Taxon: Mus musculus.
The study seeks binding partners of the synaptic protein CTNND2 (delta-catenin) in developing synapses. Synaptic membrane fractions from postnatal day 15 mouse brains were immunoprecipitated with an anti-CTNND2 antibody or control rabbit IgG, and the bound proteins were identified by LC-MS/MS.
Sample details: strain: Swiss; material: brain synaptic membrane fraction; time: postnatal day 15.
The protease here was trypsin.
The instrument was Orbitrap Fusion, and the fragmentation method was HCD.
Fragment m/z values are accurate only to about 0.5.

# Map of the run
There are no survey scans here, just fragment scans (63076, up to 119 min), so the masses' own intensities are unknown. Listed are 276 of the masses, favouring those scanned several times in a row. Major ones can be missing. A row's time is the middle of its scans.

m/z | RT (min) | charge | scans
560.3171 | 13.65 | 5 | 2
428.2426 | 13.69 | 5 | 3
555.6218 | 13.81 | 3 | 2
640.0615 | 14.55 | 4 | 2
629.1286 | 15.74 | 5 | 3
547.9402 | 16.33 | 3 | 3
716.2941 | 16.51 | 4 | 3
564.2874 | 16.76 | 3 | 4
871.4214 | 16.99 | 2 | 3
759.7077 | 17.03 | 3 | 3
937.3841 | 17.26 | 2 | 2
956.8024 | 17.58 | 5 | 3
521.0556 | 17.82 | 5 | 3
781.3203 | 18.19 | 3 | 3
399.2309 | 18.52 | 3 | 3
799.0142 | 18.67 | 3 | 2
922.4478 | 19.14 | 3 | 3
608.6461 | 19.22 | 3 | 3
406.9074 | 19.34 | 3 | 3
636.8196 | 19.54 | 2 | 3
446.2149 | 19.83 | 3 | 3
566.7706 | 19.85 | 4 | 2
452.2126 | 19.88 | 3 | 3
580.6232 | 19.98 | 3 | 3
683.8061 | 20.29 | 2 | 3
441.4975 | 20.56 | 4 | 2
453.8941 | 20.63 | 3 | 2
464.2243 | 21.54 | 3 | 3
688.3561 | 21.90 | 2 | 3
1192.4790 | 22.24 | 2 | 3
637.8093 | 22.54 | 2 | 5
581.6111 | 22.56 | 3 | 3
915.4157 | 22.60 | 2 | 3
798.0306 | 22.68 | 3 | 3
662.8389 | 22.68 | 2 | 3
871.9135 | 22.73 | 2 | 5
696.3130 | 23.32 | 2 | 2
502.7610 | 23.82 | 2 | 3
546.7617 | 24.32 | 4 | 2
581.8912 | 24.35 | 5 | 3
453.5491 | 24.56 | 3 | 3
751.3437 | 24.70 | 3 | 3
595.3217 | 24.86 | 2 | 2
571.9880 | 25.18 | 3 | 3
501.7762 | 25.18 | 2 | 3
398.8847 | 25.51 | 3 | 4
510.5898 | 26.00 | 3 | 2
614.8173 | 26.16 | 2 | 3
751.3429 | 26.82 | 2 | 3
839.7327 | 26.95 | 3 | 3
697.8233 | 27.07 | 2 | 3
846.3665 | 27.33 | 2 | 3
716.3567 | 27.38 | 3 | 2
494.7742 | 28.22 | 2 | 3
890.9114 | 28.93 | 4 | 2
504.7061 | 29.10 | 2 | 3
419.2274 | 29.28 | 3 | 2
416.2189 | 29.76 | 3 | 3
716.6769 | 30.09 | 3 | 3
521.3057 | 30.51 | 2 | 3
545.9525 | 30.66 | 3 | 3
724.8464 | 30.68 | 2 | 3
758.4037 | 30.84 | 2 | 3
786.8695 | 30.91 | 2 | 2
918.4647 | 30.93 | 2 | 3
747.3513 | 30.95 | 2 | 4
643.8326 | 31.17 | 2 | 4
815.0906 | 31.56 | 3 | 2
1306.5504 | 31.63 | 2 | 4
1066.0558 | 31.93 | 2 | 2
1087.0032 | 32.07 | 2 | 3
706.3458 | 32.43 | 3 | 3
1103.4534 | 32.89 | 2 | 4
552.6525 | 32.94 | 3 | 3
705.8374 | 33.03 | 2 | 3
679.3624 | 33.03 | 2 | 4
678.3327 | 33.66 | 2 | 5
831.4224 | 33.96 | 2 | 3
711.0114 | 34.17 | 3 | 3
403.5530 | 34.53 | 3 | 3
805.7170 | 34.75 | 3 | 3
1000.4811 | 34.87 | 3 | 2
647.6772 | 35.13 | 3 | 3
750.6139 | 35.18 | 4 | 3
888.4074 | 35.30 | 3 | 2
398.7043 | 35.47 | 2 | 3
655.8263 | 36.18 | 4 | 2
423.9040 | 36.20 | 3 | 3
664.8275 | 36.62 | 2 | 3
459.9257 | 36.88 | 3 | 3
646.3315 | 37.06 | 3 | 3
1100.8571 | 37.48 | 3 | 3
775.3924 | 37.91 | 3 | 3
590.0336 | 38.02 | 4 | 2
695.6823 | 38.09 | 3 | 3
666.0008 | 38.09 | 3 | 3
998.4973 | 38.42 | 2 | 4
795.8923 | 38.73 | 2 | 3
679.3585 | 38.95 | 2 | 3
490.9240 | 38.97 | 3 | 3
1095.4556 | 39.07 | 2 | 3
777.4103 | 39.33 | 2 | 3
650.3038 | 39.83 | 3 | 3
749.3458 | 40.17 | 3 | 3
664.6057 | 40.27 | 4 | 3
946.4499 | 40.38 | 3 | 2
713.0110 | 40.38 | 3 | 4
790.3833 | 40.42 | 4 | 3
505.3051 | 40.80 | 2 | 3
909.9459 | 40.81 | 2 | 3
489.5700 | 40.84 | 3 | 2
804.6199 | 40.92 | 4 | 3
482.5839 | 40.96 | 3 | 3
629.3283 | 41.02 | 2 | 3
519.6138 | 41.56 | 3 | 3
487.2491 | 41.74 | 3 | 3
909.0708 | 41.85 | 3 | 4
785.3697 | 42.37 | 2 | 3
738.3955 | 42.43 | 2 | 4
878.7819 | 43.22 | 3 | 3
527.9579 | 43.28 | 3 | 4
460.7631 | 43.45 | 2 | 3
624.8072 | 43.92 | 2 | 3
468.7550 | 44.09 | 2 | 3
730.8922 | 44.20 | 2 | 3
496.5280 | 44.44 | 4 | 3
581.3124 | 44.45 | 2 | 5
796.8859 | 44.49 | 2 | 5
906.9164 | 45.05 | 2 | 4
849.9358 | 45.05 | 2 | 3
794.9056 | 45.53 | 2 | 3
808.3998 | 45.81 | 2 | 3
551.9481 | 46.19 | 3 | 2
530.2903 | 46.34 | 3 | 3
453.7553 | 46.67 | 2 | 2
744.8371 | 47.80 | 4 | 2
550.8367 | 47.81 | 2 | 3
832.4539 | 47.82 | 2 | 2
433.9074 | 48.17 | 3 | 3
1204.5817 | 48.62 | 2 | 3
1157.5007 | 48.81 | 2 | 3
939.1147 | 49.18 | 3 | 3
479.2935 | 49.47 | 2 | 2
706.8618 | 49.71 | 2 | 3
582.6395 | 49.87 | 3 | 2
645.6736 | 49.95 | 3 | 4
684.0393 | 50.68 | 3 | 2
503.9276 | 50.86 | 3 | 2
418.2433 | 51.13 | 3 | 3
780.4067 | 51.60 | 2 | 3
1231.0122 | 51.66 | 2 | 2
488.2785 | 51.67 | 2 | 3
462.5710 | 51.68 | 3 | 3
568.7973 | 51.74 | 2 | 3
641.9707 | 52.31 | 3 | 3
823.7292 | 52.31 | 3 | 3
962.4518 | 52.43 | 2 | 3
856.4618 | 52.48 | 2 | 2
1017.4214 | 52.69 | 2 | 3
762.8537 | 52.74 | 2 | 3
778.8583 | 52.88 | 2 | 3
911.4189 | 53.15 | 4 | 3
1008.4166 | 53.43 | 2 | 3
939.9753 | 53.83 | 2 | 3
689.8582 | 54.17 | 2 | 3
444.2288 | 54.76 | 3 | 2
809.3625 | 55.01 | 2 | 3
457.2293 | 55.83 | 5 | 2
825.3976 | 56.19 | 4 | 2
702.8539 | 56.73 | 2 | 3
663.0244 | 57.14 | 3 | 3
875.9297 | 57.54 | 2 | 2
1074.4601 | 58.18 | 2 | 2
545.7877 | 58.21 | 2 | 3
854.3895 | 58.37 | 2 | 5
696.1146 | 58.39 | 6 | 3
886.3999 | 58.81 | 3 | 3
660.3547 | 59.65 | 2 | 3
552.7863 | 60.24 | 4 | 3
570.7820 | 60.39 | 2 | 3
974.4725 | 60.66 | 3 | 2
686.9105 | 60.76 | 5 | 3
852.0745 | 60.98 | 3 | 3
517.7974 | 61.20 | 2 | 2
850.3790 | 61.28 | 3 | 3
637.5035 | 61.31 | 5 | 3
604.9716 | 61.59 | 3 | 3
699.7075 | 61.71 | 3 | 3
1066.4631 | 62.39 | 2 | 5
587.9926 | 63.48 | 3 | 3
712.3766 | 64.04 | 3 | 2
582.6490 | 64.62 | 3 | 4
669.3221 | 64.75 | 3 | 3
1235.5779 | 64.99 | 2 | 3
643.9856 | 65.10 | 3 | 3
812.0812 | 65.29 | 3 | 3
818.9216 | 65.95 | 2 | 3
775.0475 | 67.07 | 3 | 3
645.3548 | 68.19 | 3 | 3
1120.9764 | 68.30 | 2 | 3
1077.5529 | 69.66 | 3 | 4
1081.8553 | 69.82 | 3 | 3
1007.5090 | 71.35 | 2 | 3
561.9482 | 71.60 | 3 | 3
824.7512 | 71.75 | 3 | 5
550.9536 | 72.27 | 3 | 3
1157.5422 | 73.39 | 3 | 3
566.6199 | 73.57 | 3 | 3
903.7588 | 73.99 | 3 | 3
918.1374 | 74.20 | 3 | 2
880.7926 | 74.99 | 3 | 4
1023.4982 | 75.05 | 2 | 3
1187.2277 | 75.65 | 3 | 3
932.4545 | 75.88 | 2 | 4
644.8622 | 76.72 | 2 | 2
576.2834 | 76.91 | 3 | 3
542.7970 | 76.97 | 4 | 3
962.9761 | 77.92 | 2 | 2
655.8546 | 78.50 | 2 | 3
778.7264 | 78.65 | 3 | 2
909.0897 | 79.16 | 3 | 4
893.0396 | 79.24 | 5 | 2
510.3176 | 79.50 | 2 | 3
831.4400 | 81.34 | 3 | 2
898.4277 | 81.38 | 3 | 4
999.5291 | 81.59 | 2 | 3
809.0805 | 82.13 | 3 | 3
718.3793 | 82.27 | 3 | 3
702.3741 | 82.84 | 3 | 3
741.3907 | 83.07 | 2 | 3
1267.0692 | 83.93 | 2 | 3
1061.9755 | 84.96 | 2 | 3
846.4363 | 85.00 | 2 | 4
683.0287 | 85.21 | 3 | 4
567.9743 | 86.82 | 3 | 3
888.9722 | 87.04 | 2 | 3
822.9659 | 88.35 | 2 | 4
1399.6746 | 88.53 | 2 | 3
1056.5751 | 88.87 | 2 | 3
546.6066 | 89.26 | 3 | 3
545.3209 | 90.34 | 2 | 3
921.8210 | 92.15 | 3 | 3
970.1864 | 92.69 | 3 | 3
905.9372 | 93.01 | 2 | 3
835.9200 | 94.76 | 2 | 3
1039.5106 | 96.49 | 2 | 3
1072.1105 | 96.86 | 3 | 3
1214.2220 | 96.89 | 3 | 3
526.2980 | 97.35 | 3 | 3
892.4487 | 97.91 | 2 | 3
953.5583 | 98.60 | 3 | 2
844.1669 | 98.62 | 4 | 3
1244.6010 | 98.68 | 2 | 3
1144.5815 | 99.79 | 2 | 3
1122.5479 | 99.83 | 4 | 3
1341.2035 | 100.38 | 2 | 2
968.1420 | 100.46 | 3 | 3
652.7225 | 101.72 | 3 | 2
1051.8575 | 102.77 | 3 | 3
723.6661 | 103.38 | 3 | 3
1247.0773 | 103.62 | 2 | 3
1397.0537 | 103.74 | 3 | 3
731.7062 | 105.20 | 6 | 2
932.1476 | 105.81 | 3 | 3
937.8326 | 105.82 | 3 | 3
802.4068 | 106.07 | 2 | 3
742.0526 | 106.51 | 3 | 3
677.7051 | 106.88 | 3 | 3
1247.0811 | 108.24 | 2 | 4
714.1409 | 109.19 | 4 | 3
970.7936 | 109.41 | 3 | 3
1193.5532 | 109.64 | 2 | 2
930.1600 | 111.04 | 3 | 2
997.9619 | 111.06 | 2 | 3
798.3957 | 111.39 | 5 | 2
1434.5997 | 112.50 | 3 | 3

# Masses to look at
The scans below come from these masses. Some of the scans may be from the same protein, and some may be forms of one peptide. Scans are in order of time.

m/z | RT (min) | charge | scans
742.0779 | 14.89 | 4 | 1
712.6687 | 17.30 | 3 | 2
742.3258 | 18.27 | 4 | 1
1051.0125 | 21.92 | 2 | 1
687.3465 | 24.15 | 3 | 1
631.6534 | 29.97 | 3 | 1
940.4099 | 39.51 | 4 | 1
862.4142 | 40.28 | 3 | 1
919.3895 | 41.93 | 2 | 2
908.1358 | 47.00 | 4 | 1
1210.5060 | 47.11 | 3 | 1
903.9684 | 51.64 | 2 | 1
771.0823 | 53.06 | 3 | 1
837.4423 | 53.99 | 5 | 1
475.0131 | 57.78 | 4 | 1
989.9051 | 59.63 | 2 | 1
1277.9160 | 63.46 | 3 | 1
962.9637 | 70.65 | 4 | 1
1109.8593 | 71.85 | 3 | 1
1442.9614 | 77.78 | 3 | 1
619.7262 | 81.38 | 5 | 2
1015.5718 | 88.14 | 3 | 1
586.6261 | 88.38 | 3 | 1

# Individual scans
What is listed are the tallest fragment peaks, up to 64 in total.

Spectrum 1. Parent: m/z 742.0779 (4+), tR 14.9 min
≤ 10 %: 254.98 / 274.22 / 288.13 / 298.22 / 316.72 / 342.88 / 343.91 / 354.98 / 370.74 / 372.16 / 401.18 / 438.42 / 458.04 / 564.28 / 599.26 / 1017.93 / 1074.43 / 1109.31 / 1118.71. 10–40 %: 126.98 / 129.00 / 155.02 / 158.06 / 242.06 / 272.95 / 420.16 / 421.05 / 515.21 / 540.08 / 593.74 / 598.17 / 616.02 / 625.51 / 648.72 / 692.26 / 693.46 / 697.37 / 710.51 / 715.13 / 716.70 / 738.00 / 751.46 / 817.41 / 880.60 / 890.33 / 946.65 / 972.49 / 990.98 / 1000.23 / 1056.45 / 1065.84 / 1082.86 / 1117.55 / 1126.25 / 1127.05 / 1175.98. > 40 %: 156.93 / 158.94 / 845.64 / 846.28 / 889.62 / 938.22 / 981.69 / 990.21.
Matches:
1. GPSGTDTVSGQSNSGNNGNNGKDREDSWK: secure, 98%
Protein: Trinucleotide repeat-containing gene 6B protein (Tnrc6b, Q8BKI2)
Assignments:
- 990.21: y18++
- 889.62: y16++
- 158.94: Imm-W
- 845.64: y15++
- 946.65: y17++
- 1126.25: y21++
- 1082.86: y20++
- 697.37: b8-H2O or y19-H2O+++
- 1175.98: y22++
- 715.13: b8 or b16-H2O++
- 155.02: b2
- 817.41: y14++
- 598.17: b7-H2O
- 880.60: y16-H2O++
- 420.16: y3
- 126.98: a2
- 1056.45: b12-H2O
- 515.21: b6
- 242.06: b3
- 1074.43: b12
- 372.16: a5

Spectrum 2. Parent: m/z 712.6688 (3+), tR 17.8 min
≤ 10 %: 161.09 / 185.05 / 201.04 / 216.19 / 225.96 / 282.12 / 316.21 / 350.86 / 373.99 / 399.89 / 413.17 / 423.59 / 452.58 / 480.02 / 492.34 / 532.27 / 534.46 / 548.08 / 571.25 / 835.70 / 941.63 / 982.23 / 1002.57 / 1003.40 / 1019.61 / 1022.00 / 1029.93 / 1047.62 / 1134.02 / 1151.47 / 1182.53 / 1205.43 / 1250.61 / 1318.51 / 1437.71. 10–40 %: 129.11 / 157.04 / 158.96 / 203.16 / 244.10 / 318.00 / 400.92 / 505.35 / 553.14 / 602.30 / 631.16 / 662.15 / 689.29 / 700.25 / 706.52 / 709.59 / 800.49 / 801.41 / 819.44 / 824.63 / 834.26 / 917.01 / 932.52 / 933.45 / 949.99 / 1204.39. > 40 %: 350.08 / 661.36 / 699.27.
Matches:
1. KSASQESTLSDDSTPPSSSPK: secure, 99%
Protein: Sterile alpha motif domain-containing protein 14 (Samd14, Q8K070)
Assignments:
- 699.27: y7
- 350.08: y7++
- 700.25: y7 isotope
- 602.30: y6
- 819.44: b8
- 932.52: b9
- 800.49: y8
- 400.92: y8++
- 631.16: b6
- 933.45: b9 isotope
- 505.35: y5
- 129.11: y1-H2O
- 1204.39: y12
- 244.10: y2
- 373.99: b4
- 1002.57: y10
- 1205.43: y12 isotope
- 1437.71: b14
- 316.21: b6++
- 216.19: b2
- 1003.40: y10 isotope
- 1019.61: b10
- 1318.51: b13-H2O

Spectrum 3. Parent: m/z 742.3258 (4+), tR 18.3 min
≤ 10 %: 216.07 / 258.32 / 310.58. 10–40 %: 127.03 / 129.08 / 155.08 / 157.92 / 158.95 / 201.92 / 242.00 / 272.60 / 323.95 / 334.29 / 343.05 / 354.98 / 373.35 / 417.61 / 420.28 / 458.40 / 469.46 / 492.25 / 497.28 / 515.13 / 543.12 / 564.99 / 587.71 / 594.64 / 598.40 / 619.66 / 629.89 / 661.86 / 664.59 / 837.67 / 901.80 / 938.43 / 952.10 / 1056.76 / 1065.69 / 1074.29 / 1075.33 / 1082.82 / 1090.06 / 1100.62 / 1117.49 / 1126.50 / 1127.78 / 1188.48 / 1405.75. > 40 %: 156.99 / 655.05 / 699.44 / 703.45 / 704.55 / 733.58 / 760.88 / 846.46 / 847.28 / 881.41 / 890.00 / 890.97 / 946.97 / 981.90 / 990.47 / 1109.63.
Against scan 1, the neutral mass is about 0.99 Da heavier. Recurring here: scan 1's b3, b6, y3, y16++, y17++, y18++, y20++ and y21++.
Matches:
1. GPSGTDTVSGQSNSGNN(deam)GNNGKDREDSWK: probable, 85%
2. GPSGTDTVSGQSNSGNNGNN(deam)GKDREDSWK: outside chance, 10%
Protein: Trinucleotide repeat-containing gene 6B protein (Tnrc6b, Q8BKI2)
Assignments, assuming the first:
- 846.46: y15++
- 890.00: y16++
- 990.47: y18++
- 703.45: y19+++ or y12++
- 760.88: y13++
- 946.97: y17++
- 1074.29: b23++ or b12
- 158.95: Imm-W
- 420.28: y3
- 1126.50: y21++
- 497.28: b6-H2O
- 127.03: a2
- 515.13: b6
- 1082.82: y20++
- 155.08: b2
- 598.40: b7-H2O
- 1188.48: b13
- 1117.49: y21-H2O++
- 242.00: b3
- 129.08: y1-H2O
- 1405.75: y12
- 258.32: b6++

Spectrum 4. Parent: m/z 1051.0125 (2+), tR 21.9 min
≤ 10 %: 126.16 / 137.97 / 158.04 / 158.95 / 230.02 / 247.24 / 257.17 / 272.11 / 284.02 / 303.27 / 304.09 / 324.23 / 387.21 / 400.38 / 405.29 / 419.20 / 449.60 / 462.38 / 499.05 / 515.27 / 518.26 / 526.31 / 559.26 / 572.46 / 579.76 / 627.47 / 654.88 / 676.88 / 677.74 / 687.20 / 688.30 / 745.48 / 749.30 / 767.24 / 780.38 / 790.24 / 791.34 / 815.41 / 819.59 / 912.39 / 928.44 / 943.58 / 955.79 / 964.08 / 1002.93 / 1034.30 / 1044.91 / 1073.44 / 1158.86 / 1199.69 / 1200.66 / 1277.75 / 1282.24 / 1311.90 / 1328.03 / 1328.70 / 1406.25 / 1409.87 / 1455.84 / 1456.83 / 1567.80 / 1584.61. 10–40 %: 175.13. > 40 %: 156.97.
Matches:
1. M(ox)VSALQQQQQQQQQQQR: secure, 99%
Protein: Trinucleotide repeat-containing gene 6B protein (Tnrc6b, Q8BKI2)
Assignments:
- 156.97: y1-H2O
- 175.13: y1
- 1199.69: y9
- 943.58: y7
- 405.29: b4
- 303.27: y2
- 1200.66: y9 isotope
- 815.41: y6
- 247.24: b2
- 1455.84: y11
- 1456.83: y11 isotope
- 559.26: y4
- 518.26: b5
- 387.21: b4-H2O

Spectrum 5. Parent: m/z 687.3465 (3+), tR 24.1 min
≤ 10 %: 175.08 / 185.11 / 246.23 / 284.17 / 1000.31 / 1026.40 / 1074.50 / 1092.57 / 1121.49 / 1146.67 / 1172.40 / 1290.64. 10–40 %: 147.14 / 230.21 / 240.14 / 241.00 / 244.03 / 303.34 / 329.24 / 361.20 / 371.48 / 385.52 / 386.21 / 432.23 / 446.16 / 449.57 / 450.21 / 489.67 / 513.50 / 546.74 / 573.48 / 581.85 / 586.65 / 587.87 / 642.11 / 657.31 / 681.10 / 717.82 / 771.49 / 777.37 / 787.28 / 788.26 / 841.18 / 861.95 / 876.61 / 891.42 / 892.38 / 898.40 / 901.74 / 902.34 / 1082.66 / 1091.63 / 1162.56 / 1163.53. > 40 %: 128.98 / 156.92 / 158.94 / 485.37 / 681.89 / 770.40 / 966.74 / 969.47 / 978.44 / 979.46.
Matches:
1. KEVNEGIQALSNSEEERK: secure, 99%
Protein: Formin-binding protein 4 (Fnbp4, Q6ZQ03)
Assignments:
- 978.44: y8
- 770.40: b7
- 966.74: y17++
- 979.46: y8 isotope
- 485.37: b9++
- 969.47: b9
- 891.42: y7
- 546.74: y9++
- 657.31: b6
- 902.34: y16++
- 1162.56: y10
- 898.40: b8
- 329.24: a3 or b6++
- 1091.63: y9
- 771.49: b7 isotope
- 581.85: y10++
- 240.14: b2-H2O
- 1163.53: y10 isotope
- 777.37: y6
- 432.23: y3
- 450.21: b8++
- 892.38: y7 isotope
- 147.14: y1
- 446.16: y7++
- 1082.66: b10
- 303.34: y2
- 230.21: a2
- 1092.57: y9 isotope
- 1074.50: y9-NH3
- 1290.64: y11

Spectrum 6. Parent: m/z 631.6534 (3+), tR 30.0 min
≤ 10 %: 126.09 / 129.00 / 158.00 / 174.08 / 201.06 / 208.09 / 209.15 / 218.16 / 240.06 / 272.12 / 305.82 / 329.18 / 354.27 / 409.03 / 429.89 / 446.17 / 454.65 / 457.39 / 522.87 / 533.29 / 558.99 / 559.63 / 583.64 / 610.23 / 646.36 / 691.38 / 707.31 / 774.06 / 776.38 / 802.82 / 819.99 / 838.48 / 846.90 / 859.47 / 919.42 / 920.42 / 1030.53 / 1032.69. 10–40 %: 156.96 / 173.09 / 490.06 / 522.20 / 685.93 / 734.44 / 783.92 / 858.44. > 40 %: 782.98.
Matches:
1. SLQPPPGRSDPDLSSSPR: secure, 99%
Protein: Serine/threonine-protein kinase BRSK1 (Brsk1, Q5RJI5)
Assignments:
- 782.98: y15++
- 734.44: y14++
- 173.09: a2
- 156.96: y1-H2O
- 858.44: y8
- 685.93: y13++
- 490.06: y14+++
- 201.06: b2
- 646.36: y6
- 859.47: y8 isotope
- 846.90: y16++
- 329.18: b3
- 533.29: y5

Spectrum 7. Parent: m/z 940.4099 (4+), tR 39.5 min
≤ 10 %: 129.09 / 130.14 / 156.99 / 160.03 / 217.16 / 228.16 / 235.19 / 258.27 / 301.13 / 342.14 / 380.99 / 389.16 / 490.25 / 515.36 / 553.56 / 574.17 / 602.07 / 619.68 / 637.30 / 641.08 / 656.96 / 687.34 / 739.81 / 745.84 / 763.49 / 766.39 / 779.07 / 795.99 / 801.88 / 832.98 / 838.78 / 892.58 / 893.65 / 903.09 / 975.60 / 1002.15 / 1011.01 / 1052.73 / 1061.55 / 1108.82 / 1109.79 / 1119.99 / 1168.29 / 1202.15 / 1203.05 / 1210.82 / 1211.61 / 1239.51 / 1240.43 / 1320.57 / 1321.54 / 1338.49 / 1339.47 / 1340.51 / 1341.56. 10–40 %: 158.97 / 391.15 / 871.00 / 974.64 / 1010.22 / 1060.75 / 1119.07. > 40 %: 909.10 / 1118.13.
Matches:
1. HPSWEEEDDGGVWNTAGSQGSTSSHNSASWGQGGKK isolated at M+1: probable, 85%
2. anything else: outside chance, 15%
Protein: Trinucleotide repeat-containing gene 6B protein (Tnrc6b, Q8BKI2)
Assignments:
- 974.64: y20++
- 1010.22: y21++ or b8
- 158.97: Imm-W
- 1060.75: y22++
- 1339.47: b12 isotope
- 1338.49: b12
- 1210.82: y24++
- 235.19: b2
- 574.17: y6
- 258.27: y2-NH3
- 490.25: b4-H2O
- 637.30: b5

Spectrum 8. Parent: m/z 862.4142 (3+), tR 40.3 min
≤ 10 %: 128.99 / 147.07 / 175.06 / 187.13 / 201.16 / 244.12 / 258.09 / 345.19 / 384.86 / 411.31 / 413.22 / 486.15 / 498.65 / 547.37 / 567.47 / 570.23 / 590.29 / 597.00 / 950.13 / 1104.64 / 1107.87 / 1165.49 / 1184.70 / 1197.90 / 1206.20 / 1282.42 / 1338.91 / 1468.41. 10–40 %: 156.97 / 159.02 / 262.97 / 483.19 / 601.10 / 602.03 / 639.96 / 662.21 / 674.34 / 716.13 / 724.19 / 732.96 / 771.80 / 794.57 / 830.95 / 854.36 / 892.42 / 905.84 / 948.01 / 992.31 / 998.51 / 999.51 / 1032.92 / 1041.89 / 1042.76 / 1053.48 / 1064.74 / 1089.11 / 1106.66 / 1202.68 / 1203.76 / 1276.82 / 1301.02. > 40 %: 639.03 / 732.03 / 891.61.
Matches:
1. SASQESTLSDDSTPPSSSPKIPGGPR: secure, 99%
Protein: Sterile alpha motif domain-containing protein 14 (Samd14, Q8K070)
Assignments:
- 639.03: y13++
- 891.61: y18++ or b9
- 1106.66: y22++
- 998.51: y20++
- 483.19: y5
- 1041.89: y21++
- 948.01: y19++
- 1276.82: y13
- 159.02: b2
- 674.34: b7-NH3
- 175.06: y1
- 411.31: y8++
- 590.29: b6
- 1104.64: b11-NH3
- 486.15: b5-NH3
- 498.65: y10++
- 1206.20: b25++

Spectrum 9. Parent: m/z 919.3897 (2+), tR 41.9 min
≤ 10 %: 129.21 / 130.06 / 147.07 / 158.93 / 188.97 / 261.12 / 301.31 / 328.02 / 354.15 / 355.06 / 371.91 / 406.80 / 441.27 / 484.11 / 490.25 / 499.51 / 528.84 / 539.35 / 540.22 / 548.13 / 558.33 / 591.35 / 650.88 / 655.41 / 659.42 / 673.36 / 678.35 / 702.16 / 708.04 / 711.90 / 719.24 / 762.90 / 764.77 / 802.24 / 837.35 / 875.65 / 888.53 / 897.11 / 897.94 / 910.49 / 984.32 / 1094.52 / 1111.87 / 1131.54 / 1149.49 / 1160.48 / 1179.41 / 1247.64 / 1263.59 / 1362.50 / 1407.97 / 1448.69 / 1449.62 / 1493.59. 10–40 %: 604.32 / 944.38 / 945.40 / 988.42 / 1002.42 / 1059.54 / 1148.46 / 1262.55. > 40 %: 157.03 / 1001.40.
Matches:
1. STGGSWNFGPQDNNDNK: secure, 99%
Protein: Trinucleotide repeat-containing gene 6B protein (Tnrc6b, Q8BKI2)
Assignments:
- 1001.40: y9
- 1002.42: y9 isotope
- 1148.46: y10
- 944.38: y8
- 1262.55: y11
- 604.32: y5
- 1149.49: y10 isotope
- 984.32: y9-NH3
- 719.24: y6
- 158.93: Imm-W
- 1263.59: y11 isotope
- 875.65: y16++
- 910.49: parent-H2O++
- 261.12: y2
- 837.35: b8
- 1131.54: y10-NH3
- 558.33: b6-H2O
- 673.36: b7-NH3
- 188.97: b2
- 490.25: y4
- 548.13: a6
- 702.16: y6-NH3
- 1448.69: y12
- 147.07: y1

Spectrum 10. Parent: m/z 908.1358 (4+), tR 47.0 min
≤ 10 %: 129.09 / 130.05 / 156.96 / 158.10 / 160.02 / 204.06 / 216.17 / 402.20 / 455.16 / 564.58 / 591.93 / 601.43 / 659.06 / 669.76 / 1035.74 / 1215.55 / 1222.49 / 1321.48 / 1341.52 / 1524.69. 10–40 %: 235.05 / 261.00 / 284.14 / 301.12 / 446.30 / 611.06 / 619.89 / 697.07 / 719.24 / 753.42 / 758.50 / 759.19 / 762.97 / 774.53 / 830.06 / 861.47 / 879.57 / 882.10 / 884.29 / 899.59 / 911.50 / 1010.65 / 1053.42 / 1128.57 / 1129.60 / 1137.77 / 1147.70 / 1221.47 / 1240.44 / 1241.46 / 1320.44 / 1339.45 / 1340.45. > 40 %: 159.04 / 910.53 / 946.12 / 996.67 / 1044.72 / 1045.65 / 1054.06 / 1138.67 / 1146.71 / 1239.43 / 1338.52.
Matches:
1. HPSWEEEDDGGVWNTAGSQGSTSSHNSASWGQGGK: secure, 99%
Protein: Trinucleotide repeat-containing gene 6B protein (Tnrc6b, Q8BKI2)
Assignments:
- 946.12: y20++
- 910.53: y19++
- 1146.71: y23++
- 159.04: Imm-W
- 996.67: y21++
- 1338.52: b12
- 1239.43: b11
- 774.53: y16++
- 1053.42: y22++
- 882.10: y18++
- 1339.45: b12 isotope
- 1240.44: b11 isotope
- 762.97: b13++
- 235.05: b2
- 1320.44: b12-H2O or b25++
- 446.30: y5
- 261.00: y3
- 1221.47: b11-H2O
- 1128.57: y11
- 719.24: y7
- 1524.69: b13
- 204.06: y2
- 669.76: b12++
- 1222.49: b11-H2O isotope
- 1215.55: y12
- 129.09: y1-H2O
- 564.58: y11++
- 591.93: b10++

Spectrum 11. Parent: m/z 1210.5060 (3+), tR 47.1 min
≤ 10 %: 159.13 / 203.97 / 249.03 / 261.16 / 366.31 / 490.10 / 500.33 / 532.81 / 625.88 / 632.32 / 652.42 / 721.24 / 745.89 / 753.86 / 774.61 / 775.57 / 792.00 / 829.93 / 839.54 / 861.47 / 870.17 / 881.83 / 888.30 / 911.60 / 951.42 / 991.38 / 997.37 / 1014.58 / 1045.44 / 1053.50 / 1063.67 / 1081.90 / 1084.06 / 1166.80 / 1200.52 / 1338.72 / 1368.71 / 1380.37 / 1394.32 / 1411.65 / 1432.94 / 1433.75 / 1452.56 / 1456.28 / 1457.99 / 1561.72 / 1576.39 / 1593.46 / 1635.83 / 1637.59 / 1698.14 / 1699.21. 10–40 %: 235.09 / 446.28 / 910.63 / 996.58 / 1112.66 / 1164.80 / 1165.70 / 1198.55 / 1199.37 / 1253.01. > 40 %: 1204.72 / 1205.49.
The same neutral mass as scan 10, at another charge and at about the same time. Recurring here: that scan's b12, y2, y3, y5, y18++, y19++, y21++ and y22++.
Matches:
1. HPSWEEEDDGGVWNTAGSQGSTSSHNSASWGQGGK: secure, 99%
Protein: Trinucleotide repeat-containing gene 6B protein (Tnrc6b, Q8BKI2)
Assignments:
- 1204.72: parent-H2O+++
- 235.09: b2
- 996.58: y21++
- 910.63: y19++
- 1253.01: y26++
- 1199.37: b23-H2O++ or b23-NH3++
- 1164.80: b22++ or y34+++
- 1198.55: y12-NH3
- 446.28: y5
- 861.47: b15-H2O++
- 881.83: y18++
- 1698.14: y33++
- 159.13: Imm-W
- 745.89: y15++
- 991.38: y10
- 1053.50: y22++
- 261.16: y3
- 1411.65: b27-H2O++
- 1561.72: y31++
- 632.32: y6
- 1338.72: b12
- 1432.94: y29++
- 1456.28: b28++
- 203.97: y2

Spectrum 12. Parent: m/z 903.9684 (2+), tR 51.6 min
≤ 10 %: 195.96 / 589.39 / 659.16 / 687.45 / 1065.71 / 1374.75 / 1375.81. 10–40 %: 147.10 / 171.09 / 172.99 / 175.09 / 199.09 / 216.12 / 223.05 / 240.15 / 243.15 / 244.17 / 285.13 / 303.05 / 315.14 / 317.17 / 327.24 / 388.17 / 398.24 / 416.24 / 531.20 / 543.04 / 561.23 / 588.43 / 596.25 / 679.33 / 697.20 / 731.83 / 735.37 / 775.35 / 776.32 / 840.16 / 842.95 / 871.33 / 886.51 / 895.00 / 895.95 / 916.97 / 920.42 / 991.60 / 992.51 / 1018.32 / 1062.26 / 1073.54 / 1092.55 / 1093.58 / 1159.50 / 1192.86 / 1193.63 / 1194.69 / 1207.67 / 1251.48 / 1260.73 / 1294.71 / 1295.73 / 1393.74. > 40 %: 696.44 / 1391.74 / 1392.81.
Matches:
1. IGSSAPTTTAANSSLMGIK: secure, 99%
Protein: Ankyrin repeat domain-containing protein 17 (Ankrd17, Q99NH0)
Assignments:
- 1391.74: y14
- 696.44: y14++
- 1392.81: y14 isotope
- 1092.55: y11
- 895.00: parent-H2O++
- 991.60: y10
- 920.42: y9
- 398.24: b5-H2O
- 1193.63: y12
- 416.24: b5
- 1294.71: y13
- 1159.50: b13
- 317.17: y3 or a4
- 388.17: a5
- 992.51: y10 isotope
- 1295.73: y13 isotope
- 327.24: b4-H2O
- 1093.58: y11 isotope
- 147.10: y1
- 171.09: b2
- 240.15: b3-H2O
- 243.15: y2-NH3
- 596.25: b7-H2O
- 561.23: y5
- 735.37: y7
- 687.45: a8 or y14-H2O++

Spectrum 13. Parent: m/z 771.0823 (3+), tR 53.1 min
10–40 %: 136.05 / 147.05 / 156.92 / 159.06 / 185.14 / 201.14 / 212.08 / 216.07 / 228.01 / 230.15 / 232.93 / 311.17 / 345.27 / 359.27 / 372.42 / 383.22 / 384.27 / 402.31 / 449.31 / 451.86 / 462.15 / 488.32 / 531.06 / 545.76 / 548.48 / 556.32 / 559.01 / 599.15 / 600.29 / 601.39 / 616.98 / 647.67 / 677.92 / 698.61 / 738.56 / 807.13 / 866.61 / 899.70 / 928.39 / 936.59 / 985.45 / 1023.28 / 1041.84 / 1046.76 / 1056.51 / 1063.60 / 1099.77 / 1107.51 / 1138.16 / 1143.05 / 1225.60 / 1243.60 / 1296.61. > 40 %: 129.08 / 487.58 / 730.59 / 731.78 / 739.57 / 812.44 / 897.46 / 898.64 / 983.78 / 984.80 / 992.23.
Matches:
1. ISQQQEQLLMKSPTVPTPGTK: secure, 99%
Protein: Calmodulin-regulated spectrin-associated protein 1 (Camsap1, A2AHC3)
Assignments:
- 129.08: y1-H2O
- 992.23: y18++
- 897.46: y9
- 201.14: b2
- 600.29: y6
- 1099.77: y20++
- 147.05: y1
- 928.39: y17++
- 807.13: b14++
- 402.31: y4
- 311.17: b3-H2O
- 449.31: y9++
- 1056.51: y19++
- 230.15: y2-H2O
- 384.27: y4-H2O
- 1243.60: y12
- 1225.60: y12-H2O

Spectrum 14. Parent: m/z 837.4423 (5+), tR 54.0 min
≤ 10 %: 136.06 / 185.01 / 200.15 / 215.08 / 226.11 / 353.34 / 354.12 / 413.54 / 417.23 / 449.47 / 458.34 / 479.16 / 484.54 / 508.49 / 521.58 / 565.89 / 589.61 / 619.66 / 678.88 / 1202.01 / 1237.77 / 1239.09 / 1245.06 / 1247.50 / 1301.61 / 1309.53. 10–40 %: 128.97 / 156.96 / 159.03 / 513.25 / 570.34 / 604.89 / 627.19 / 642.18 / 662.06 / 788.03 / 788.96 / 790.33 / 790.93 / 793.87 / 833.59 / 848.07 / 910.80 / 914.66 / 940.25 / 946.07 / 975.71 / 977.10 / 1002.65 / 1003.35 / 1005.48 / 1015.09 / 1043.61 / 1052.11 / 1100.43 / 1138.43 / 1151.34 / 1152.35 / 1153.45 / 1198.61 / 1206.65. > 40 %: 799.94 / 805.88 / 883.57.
Matches:
1. RVVETIQAQLLSTHDQPSVQALADEKNGAQTRPAGTPPR isolated at M+3: favoured, 70%
2. RVVETIQAQLLSTHDQPSVQALADEKN(deam)GAQTRPAGTPPR isolated at M+2: outside chance, 10%
3. RVVETIQAQLLSTHDQPSVQ(deam)ALADEKNGAQTRPAGTPPR isolated at M+2: outside chance, 10%
Protein: Serine/threonine-protein kinase BRSK1 (Brsk1, Q5RJI5)
Assignments, assuming the first:
- 799.94: b22-H2O+++
- 883.57: y17++
- 805.88: b22+++
- 910.80: b16++ or b25+++
- 914.66: y26+++
- 833.59: parent-H2O^5
- 848.07: y16++
- 940.25: y18++
- 788.96: b14++
- 975.71: y19++
- 1015.09: y29+++
- 1002.65: b18++
- 1052.11: b19++
- 662.06: y13++
- 513.25: b9++
- 790.33: y15++
- 788.03: y23+++
- 604.89: y12++
- 128.97: a1 or b2++
- 449.47: b8++
- 1237.77: b35+++
- 1245.06: y24++
- 1301.61: b24++

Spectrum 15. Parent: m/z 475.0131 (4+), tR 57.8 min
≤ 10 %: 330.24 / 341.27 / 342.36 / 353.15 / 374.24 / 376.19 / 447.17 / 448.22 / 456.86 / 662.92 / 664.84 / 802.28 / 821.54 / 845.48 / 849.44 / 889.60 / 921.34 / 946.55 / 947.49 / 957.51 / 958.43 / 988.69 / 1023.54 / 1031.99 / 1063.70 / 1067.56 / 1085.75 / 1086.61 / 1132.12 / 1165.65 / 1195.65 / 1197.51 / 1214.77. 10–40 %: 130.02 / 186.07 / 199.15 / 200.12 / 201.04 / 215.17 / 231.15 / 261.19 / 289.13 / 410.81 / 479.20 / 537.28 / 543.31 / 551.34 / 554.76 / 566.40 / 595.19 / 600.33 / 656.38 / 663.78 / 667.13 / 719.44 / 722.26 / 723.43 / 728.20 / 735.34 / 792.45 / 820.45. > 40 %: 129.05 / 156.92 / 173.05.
Matches:
1. LSLEQIQKHPWYLGGK: secure, 99%
Protein: Serine/threonine-protein kinase BRSK1 (Brsk1, Q5RJI5)
Assignments:
- 173.05: a2
- 129.05: y1-H2O
- 792.45: y13++
- 201.04: b2
- 820.45: y7
- 410.81: y7++
- 261.19: y3
- 566.40: y14+++
- 723.43: y6
- 663.78: y11++
- 728.20: y12++
- 186.07: y2-H2O
- 543.31: y9++ or a5
- 537.28: y5
- 656.38: a6
- 479.20: y8++
- 374.24: y4
- 821.54: y7 isotope
- 957.51: y8
- 1085.75: y9
- 849.44: y14++
- 958.43: y8 isotope
- 1086.61: y9 isotope

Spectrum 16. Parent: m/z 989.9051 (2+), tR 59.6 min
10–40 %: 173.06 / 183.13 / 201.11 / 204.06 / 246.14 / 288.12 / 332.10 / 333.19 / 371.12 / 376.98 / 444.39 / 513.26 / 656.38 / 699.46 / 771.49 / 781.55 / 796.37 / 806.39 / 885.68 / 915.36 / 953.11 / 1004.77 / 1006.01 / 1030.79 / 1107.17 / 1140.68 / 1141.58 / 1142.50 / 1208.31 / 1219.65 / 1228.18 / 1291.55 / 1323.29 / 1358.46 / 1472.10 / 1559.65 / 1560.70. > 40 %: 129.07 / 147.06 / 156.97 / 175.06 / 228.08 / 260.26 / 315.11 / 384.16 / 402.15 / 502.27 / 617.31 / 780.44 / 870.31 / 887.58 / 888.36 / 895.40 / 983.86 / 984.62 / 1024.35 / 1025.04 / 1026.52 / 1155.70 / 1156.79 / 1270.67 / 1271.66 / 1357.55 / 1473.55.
Matches:
1. SSASSSDSDEMDYDLELK: secure, 99%
Protein: Nuclear cap-binding protein subunit 3 (Ncbp3, Q8BZR9)
Assignments:
- 228.08: b3-H2O
- 617.31: y5
- 175.06: b2
- 156.97: b2-H2O
- 1357.55: y11
- 260.26: y2
- 895.40: y7
- 1026.52: y8
- 1155.70: y9
- 147.06: a2 or y1
- 315.11: b4-H2O
- 780.44: y6
- 402.15: b5-H2O
- 1156.79: y9 isotope
- 1270.67: y10
- 129.07: y1-H2O
- 502.27: y4
- 1559.65: y13
- 1358.46: y11 isotope
- 333.19: b4
- 1560.70: y13 isotope
- 781.55: y6 isotope
- 796.37: a9
- 246.14: b3
- 771.49: y13-H2O++

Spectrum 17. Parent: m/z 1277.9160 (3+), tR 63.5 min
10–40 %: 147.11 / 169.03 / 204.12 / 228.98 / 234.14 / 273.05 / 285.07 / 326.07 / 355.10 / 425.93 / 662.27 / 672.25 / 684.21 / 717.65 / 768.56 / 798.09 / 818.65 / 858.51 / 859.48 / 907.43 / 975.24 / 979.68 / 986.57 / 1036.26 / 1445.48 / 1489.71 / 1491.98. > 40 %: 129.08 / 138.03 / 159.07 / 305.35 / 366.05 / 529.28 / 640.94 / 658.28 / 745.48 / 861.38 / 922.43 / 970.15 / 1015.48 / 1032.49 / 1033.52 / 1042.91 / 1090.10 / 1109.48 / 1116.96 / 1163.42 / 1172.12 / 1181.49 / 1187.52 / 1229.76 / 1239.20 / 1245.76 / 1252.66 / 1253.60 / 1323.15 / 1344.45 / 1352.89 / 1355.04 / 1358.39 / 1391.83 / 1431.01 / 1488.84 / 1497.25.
Matches:
1. NNNWESSANKPVSGWGEGGQNEIGTWGNGGNTNLASK: probable, 90%
Protein: Trinucleotide repeat-containing gene 6B protein (Tnrc6b, Q8BKI2)
Assignments:
- 159.07: Imm-W
- 1172.12: b22++
- 1032.49: y11
- 1344.45: y27++
- 129.08: y1-H2O
- 305.35: y3
- 658.28: b5
- 745.48: b6 or y15++
- 861.38: y9
- 529.28: b4
- 986.57: b19++
- 147.11: y1
- 228.98: b2
- 234.14: y2
- 662.27: b12-H2O++

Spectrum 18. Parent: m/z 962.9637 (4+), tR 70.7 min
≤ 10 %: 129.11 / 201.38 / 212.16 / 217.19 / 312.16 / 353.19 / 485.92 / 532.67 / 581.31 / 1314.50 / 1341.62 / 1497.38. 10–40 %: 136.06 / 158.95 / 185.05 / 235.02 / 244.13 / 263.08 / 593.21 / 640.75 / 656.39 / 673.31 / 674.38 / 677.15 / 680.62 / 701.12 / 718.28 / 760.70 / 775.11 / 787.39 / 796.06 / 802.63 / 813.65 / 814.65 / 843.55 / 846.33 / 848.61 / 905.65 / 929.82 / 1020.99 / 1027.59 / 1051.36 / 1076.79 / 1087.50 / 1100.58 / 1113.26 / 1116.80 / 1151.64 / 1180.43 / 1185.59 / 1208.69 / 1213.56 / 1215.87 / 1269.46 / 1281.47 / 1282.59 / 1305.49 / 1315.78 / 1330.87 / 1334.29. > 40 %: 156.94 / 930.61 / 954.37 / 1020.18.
Matches:
1. STSGQDRIGPGSGFSNFNPNSNPSAWPALVQEGTSRK isolated at M+1: outside chance, 30%
2. anything else: favoured, 70%
Protein: Trinucleotide repeat-containing gene 6B protein (Tnrc6b, Q8BKI2), if the peptide is right
Assignments:
- 1020.18: y19++
- 954.37: b19++
- 905.65: b18++
- 680.62: y19+++
- 1185.59: y11
- 848.61: b17++
- 158.95: Imm-W
- 787.39: y7-H2O
- 775.11: b16++
- 1315.78: y24-H2O++
- 129.11: y1-H2O

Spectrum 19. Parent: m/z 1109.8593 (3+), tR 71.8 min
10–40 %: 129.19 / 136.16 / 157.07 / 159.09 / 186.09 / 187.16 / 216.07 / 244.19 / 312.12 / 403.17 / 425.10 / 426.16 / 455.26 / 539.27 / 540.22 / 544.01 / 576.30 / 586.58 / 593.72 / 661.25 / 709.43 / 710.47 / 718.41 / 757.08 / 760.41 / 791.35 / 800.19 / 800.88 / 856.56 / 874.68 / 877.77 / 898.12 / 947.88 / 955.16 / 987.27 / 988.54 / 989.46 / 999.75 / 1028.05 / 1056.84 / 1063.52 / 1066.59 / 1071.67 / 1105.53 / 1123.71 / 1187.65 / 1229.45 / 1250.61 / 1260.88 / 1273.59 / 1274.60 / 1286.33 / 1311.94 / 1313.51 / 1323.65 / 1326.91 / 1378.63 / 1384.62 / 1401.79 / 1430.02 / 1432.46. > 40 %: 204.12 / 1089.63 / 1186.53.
Matches:
1. SNSHLPANSQDVQGYITNQSPESIVEEAQGK: secure, 99%
Protein: Ankyrin repeat domain-containing protein 17 (Ankrd17, Q99NH0)
Assignments:
- 1186.53: y11
- 204.12: y2
- 1089.63: y10
- 1187.65: y11 isotope
- 1273.59: y12
- 760.41: y7
- 539.27: b5
- 1250.61: b12
- 1028.05: b19++
- 1401.79: y13
- 1378.63: b13
- 898.12: b17-H2O++
- 856.56: b16++ or y16-H2O++
- 661.25: y6
- 718.41: b14++
- 800.19: b15++ or y15-H2O++
- 1071.67: b20++
- 955.16: b18-H2O++
- 136.16: Imm-Y
- 1274.60: y12 isotope
- 186.09: y2-H2O
- 403.17: y4
- 576.30: b11++
- 1384.62: y13-NH3

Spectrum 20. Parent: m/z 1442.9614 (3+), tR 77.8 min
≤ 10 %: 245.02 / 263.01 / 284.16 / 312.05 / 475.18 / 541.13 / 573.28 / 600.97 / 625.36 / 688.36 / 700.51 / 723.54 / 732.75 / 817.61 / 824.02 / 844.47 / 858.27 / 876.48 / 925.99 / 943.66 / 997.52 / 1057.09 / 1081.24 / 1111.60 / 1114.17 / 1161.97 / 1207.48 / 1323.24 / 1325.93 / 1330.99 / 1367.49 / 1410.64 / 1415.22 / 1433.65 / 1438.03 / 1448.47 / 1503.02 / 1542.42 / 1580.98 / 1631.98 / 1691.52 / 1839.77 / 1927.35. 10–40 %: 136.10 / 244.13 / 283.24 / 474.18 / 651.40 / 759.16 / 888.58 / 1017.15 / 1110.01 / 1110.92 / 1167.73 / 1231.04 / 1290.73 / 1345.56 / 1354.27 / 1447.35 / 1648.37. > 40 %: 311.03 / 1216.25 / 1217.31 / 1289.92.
Matches:
1. YFYVNEQSGESQ(deam)WEFPDGEEEEESQTKEVRDESLPK isolated at M+1: uncertain, 40%
2. YFYVN(deam)EQSGESQWEFPDGEEEEESQTKEVRDESLPK isolated at M+1: outside chance, 30%
3. YFYVNEQSGESQWEFPDGEEEEESQ(deam)TKEVRDESLPK isolated at M+1: outside chance, 20%
4. anything else: outside chance, 10%
Protein: Formin-binding protein 4 (Fnbp4, Q6ZQ03)
Assignments, assuming the first:
- 1216.25: y21++
- 311.03: b2
- 1289.92: y22++
- 474.18: b3
- 283.24: a2
- 244.13: y2
- 136.10: Imm-Y
- 1354.27: y23++
- 1110.01: y19++
- 1648.37: y28++
- 651.40: y11++
- 759.16: y13++
- 1345.56: y23-NH3++ or y23-H2O++
- 1447.35: y24++
- 1017.15: y17++
- 1167.73: y20++
- 475.18: b3 isotope
- 573.28: y5 or b4
- 1433.65: b12
- 1691.52: y29++
- 600.97: y10++
- 1438.03: y24-H2O++
- 844.47: y7
- 688.36: y6
- 943.66: y8

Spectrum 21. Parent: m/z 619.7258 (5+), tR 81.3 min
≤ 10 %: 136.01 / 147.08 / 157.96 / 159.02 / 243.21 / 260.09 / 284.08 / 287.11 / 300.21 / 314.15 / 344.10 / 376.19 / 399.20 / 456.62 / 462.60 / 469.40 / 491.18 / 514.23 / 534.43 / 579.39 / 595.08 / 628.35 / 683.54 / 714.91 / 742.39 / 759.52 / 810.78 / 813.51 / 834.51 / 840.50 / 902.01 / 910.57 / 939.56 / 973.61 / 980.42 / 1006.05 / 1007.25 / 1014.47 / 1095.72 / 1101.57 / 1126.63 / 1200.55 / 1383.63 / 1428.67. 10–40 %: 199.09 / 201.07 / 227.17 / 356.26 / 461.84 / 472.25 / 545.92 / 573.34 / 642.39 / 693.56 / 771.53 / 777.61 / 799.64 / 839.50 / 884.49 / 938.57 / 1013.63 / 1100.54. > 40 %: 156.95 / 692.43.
Matches:
1. LREPVDEVFDLDLAVPETTRLDSSLHK: secure, 99%
Protein: Sterile alpha motif domain-containing protein 14 (Samd14, Q8K070)
Assignments:
- 692.43: y12++ or b6-H2O
- 199.09: y3++
- 771.53: b13++
- 839.50: b7
- 777.61: y14++
- 938.57: b8
- 799.64: y7
- 714.91: b12++
- 910.57: a8
- 939.56: b8 isotope
- 742.39: y13++
- 147.08: y1
- 840.50: b7 isotope
- 579.39: y10++
- 284.08: y2
- 1200.55: b10
- 399.20: b3
- 1428.67: b12
- 1383.63: y12

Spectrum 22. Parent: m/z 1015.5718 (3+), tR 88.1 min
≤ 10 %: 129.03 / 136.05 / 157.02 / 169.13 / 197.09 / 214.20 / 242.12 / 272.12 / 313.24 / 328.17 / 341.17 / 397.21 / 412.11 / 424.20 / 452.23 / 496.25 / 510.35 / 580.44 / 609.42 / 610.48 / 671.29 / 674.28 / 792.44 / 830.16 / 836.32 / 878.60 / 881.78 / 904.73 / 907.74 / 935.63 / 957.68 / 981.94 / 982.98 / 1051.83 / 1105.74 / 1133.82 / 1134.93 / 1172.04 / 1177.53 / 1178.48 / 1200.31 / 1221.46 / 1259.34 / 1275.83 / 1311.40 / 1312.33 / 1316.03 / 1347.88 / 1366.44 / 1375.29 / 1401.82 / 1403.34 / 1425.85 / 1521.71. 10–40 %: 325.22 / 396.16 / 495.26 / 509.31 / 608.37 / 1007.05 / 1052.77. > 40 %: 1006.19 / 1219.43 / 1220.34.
Matches:
1. VPVQALPMVVPPQEPDKPPANLAATLPVR: probable, 90%
Protein: Ankyrin repeat domain-containing protein 17 (Ankrd17, Q99NH0)
Assignments:
- 1219.43: y23++
- 1006.19: y19++
- 608.37: b6
- 396.16: a4
- 495.26: b5
- 1275.83: y24++
- 197.09: b2
- 1311.40: y25++
- 157.02: y1-H2O
- 610.48: y12++
- 609.42: b6 isotope
- 424.20: b4
- 169.13: a2
- 957.68: y18++
- 1347.88: y13
- 935.63: b9
- 496.25: b5 isotope
- 1375.29: y26++

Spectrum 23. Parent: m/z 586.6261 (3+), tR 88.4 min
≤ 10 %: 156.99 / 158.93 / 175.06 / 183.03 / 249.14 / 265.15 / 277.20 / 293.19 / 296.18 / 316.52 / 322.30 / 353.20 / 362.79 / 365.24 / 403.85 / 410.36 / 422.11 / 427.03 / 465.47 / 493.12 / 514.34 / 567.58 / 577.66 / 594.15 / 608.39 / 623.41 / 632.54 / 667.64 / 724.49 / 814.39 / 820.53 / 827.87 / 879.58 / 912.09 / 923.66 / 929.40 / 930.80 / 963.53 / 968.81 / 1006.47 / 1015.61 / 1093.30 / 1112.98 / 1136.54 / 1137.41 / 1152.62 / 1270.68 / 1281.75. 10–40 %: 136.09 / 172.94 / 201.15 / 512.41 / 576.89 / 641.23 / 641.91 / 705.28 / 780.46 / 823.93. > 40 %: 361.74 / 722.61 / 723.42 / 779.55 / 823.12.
Matches:
1. LSIYEEWDPFRFR: secure, 99%
Protein: Rho guanine nucleotide exchange factor TIAM1 (Tiam1, Q60610)
Assignments:
- 361.74: y5++
- 823.12: y12++
- 722.61: y5
- 779.55: y11++
- 641.23: y9++ or b10++
- 576.89: y8++
- 201.15: b2
- 136.09: Imm-Y
- 705.28: y5-NH3
- 512.41: y7++
- 296.18: b3-H2O
- 175.06: y1
- 820.53: y6-NH3
- 158.93: Imm-W
- 410.36: y6-H2O++
- 608.39: y4-NH3
- 1006.47: y7-NH3
- 322.30: y2
- 1281.75: y9
- 1152.62: y8

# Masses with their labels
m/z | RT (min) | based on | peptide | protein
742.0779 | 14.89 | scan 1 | GPSGTDTVSGQSNSGNNGNNGKDREDSWK | Tnrc6b
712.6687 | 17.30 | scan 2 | KSASQESTLSDDSTPPSSSPK | Samd14
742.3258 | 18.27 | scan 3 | GPSGTDTVSGQSNSGNN(deam)GNNGKDREDSWK (site uncertain) | Tnrc6b
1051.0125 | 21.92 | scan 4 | M(ox)VSALQQQQQQQQQQQR | Tnrc6b
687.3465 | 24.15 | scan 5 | KEVNEGIQALSNSEEERK | Fnbp4
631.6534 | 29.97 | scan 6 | SLQPPPGRSDPDLSSSPR | Brsk1
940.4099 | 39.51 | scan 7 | HPSWEEEDDGGVWNTAGSQGSTSSHNSASWGQGGKK isolated at M+1 | Tnrc6b
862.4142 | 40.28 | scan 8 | SASQESTLSDDSTPPSSSPKIPGGPR | Samd14
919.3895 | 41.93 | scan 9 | STGGSWNFGPQDNNDNK | Tnrc6b
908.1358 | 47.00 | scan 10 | HPSWEEEDDGGVWNTAGSQGSTSSHNSASWGQGGK | Tnrc6b
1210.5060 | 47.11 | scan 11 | HPSWEEEDDGGVWNTAGSQGSTSSHNSASWGQGGK | Tnrc6b
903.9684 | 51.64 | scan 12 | IGSSAPTTTAANSSLMGIK | Ankrd17
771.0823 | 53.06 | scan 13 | ISQQQEQLLMKSPTVPTPGTK | Camsap1
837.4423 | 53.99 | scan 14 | RVVETIQAQLLSTHDQPSVQALADEKNGAQTRPAGTPPR isolated at M+3 (uncertain) | Brsk1
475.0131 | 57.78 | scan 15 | LSLEQIQKHPWYLGGK | Brsk1
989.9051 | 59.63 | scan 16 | SSASSSDSDEMDYDLELK | Ncbp3
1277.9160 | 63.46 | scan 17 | NNNWESSANKPVSGWGEGGQNEIGTWGNGGNTNLASK | Tnrc6b
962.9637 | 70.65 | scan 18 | STSGQDRIGPGSGFSNFNPNSNPSAWPALVQEGTSRK isolated at M+1 (only a guess) | Tnrc6b, if the peptide is right
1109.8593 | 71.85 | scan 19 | SNSHLPANSQDVQGYITNQSPESIVEEAQGK | Ankrd17
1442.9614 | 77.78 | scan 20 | YFYVNEQSGESQ(deam)WEFPDGEEEEESQTKEVRDESLPK isolated at M+1 (uncertain) | Fnbp4
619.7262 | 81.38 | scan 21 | LREPVDEVFDLDLAVPETTRLDSSLHK | Samd14
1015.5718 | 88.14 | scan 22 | VPVQALPMVVPPQEPDKPPANLAATLPVR | Ankrd17
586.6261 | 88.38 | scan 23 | LSIYEEWDPFRFR | Tiam1

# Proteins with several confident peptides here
- Scans 1, 3, 4, 7, 9, 10, 11 and 17: 6 peptides of Trinucleotide repeat-containing gene 6B protein (Tnrc6b, Q8BKI2). These scans cover residues 467-495, 516-532, 795-831, 1043-1078 and 1290-1306 of its 1810 residues. Scan 18 may belong here too.
- Scans 2, 8 and 21: 3 peptides of Sterile alpha motif domain-containing protein 14 (Samd14, Q8K070). These scans cover residues 6-32 and 270-296 of its 417 residues.
- Scans 5 and 20: 2 peptides of Formin-binding protein 4 (Fnbp4, Q6ZQ03). These scans cover residues 306-323 and 620-655 of its 1031 residues.
- Scans 6, 14 and 15: 3 peptides of Serine/threonine-protein kinase BRSK1 (Brsk1, Q5RJI5). These scans cover residues 274-289 and 704-760 of its 778 residues.
- Scans 12, 19 and 22: 3 peptides of Ankyrin repeat domain-containing protein 17 (Ankrd17, Q99NH0). These scans cover residues 743-771, 780-810 and 1814-1832 of its 2603 residues.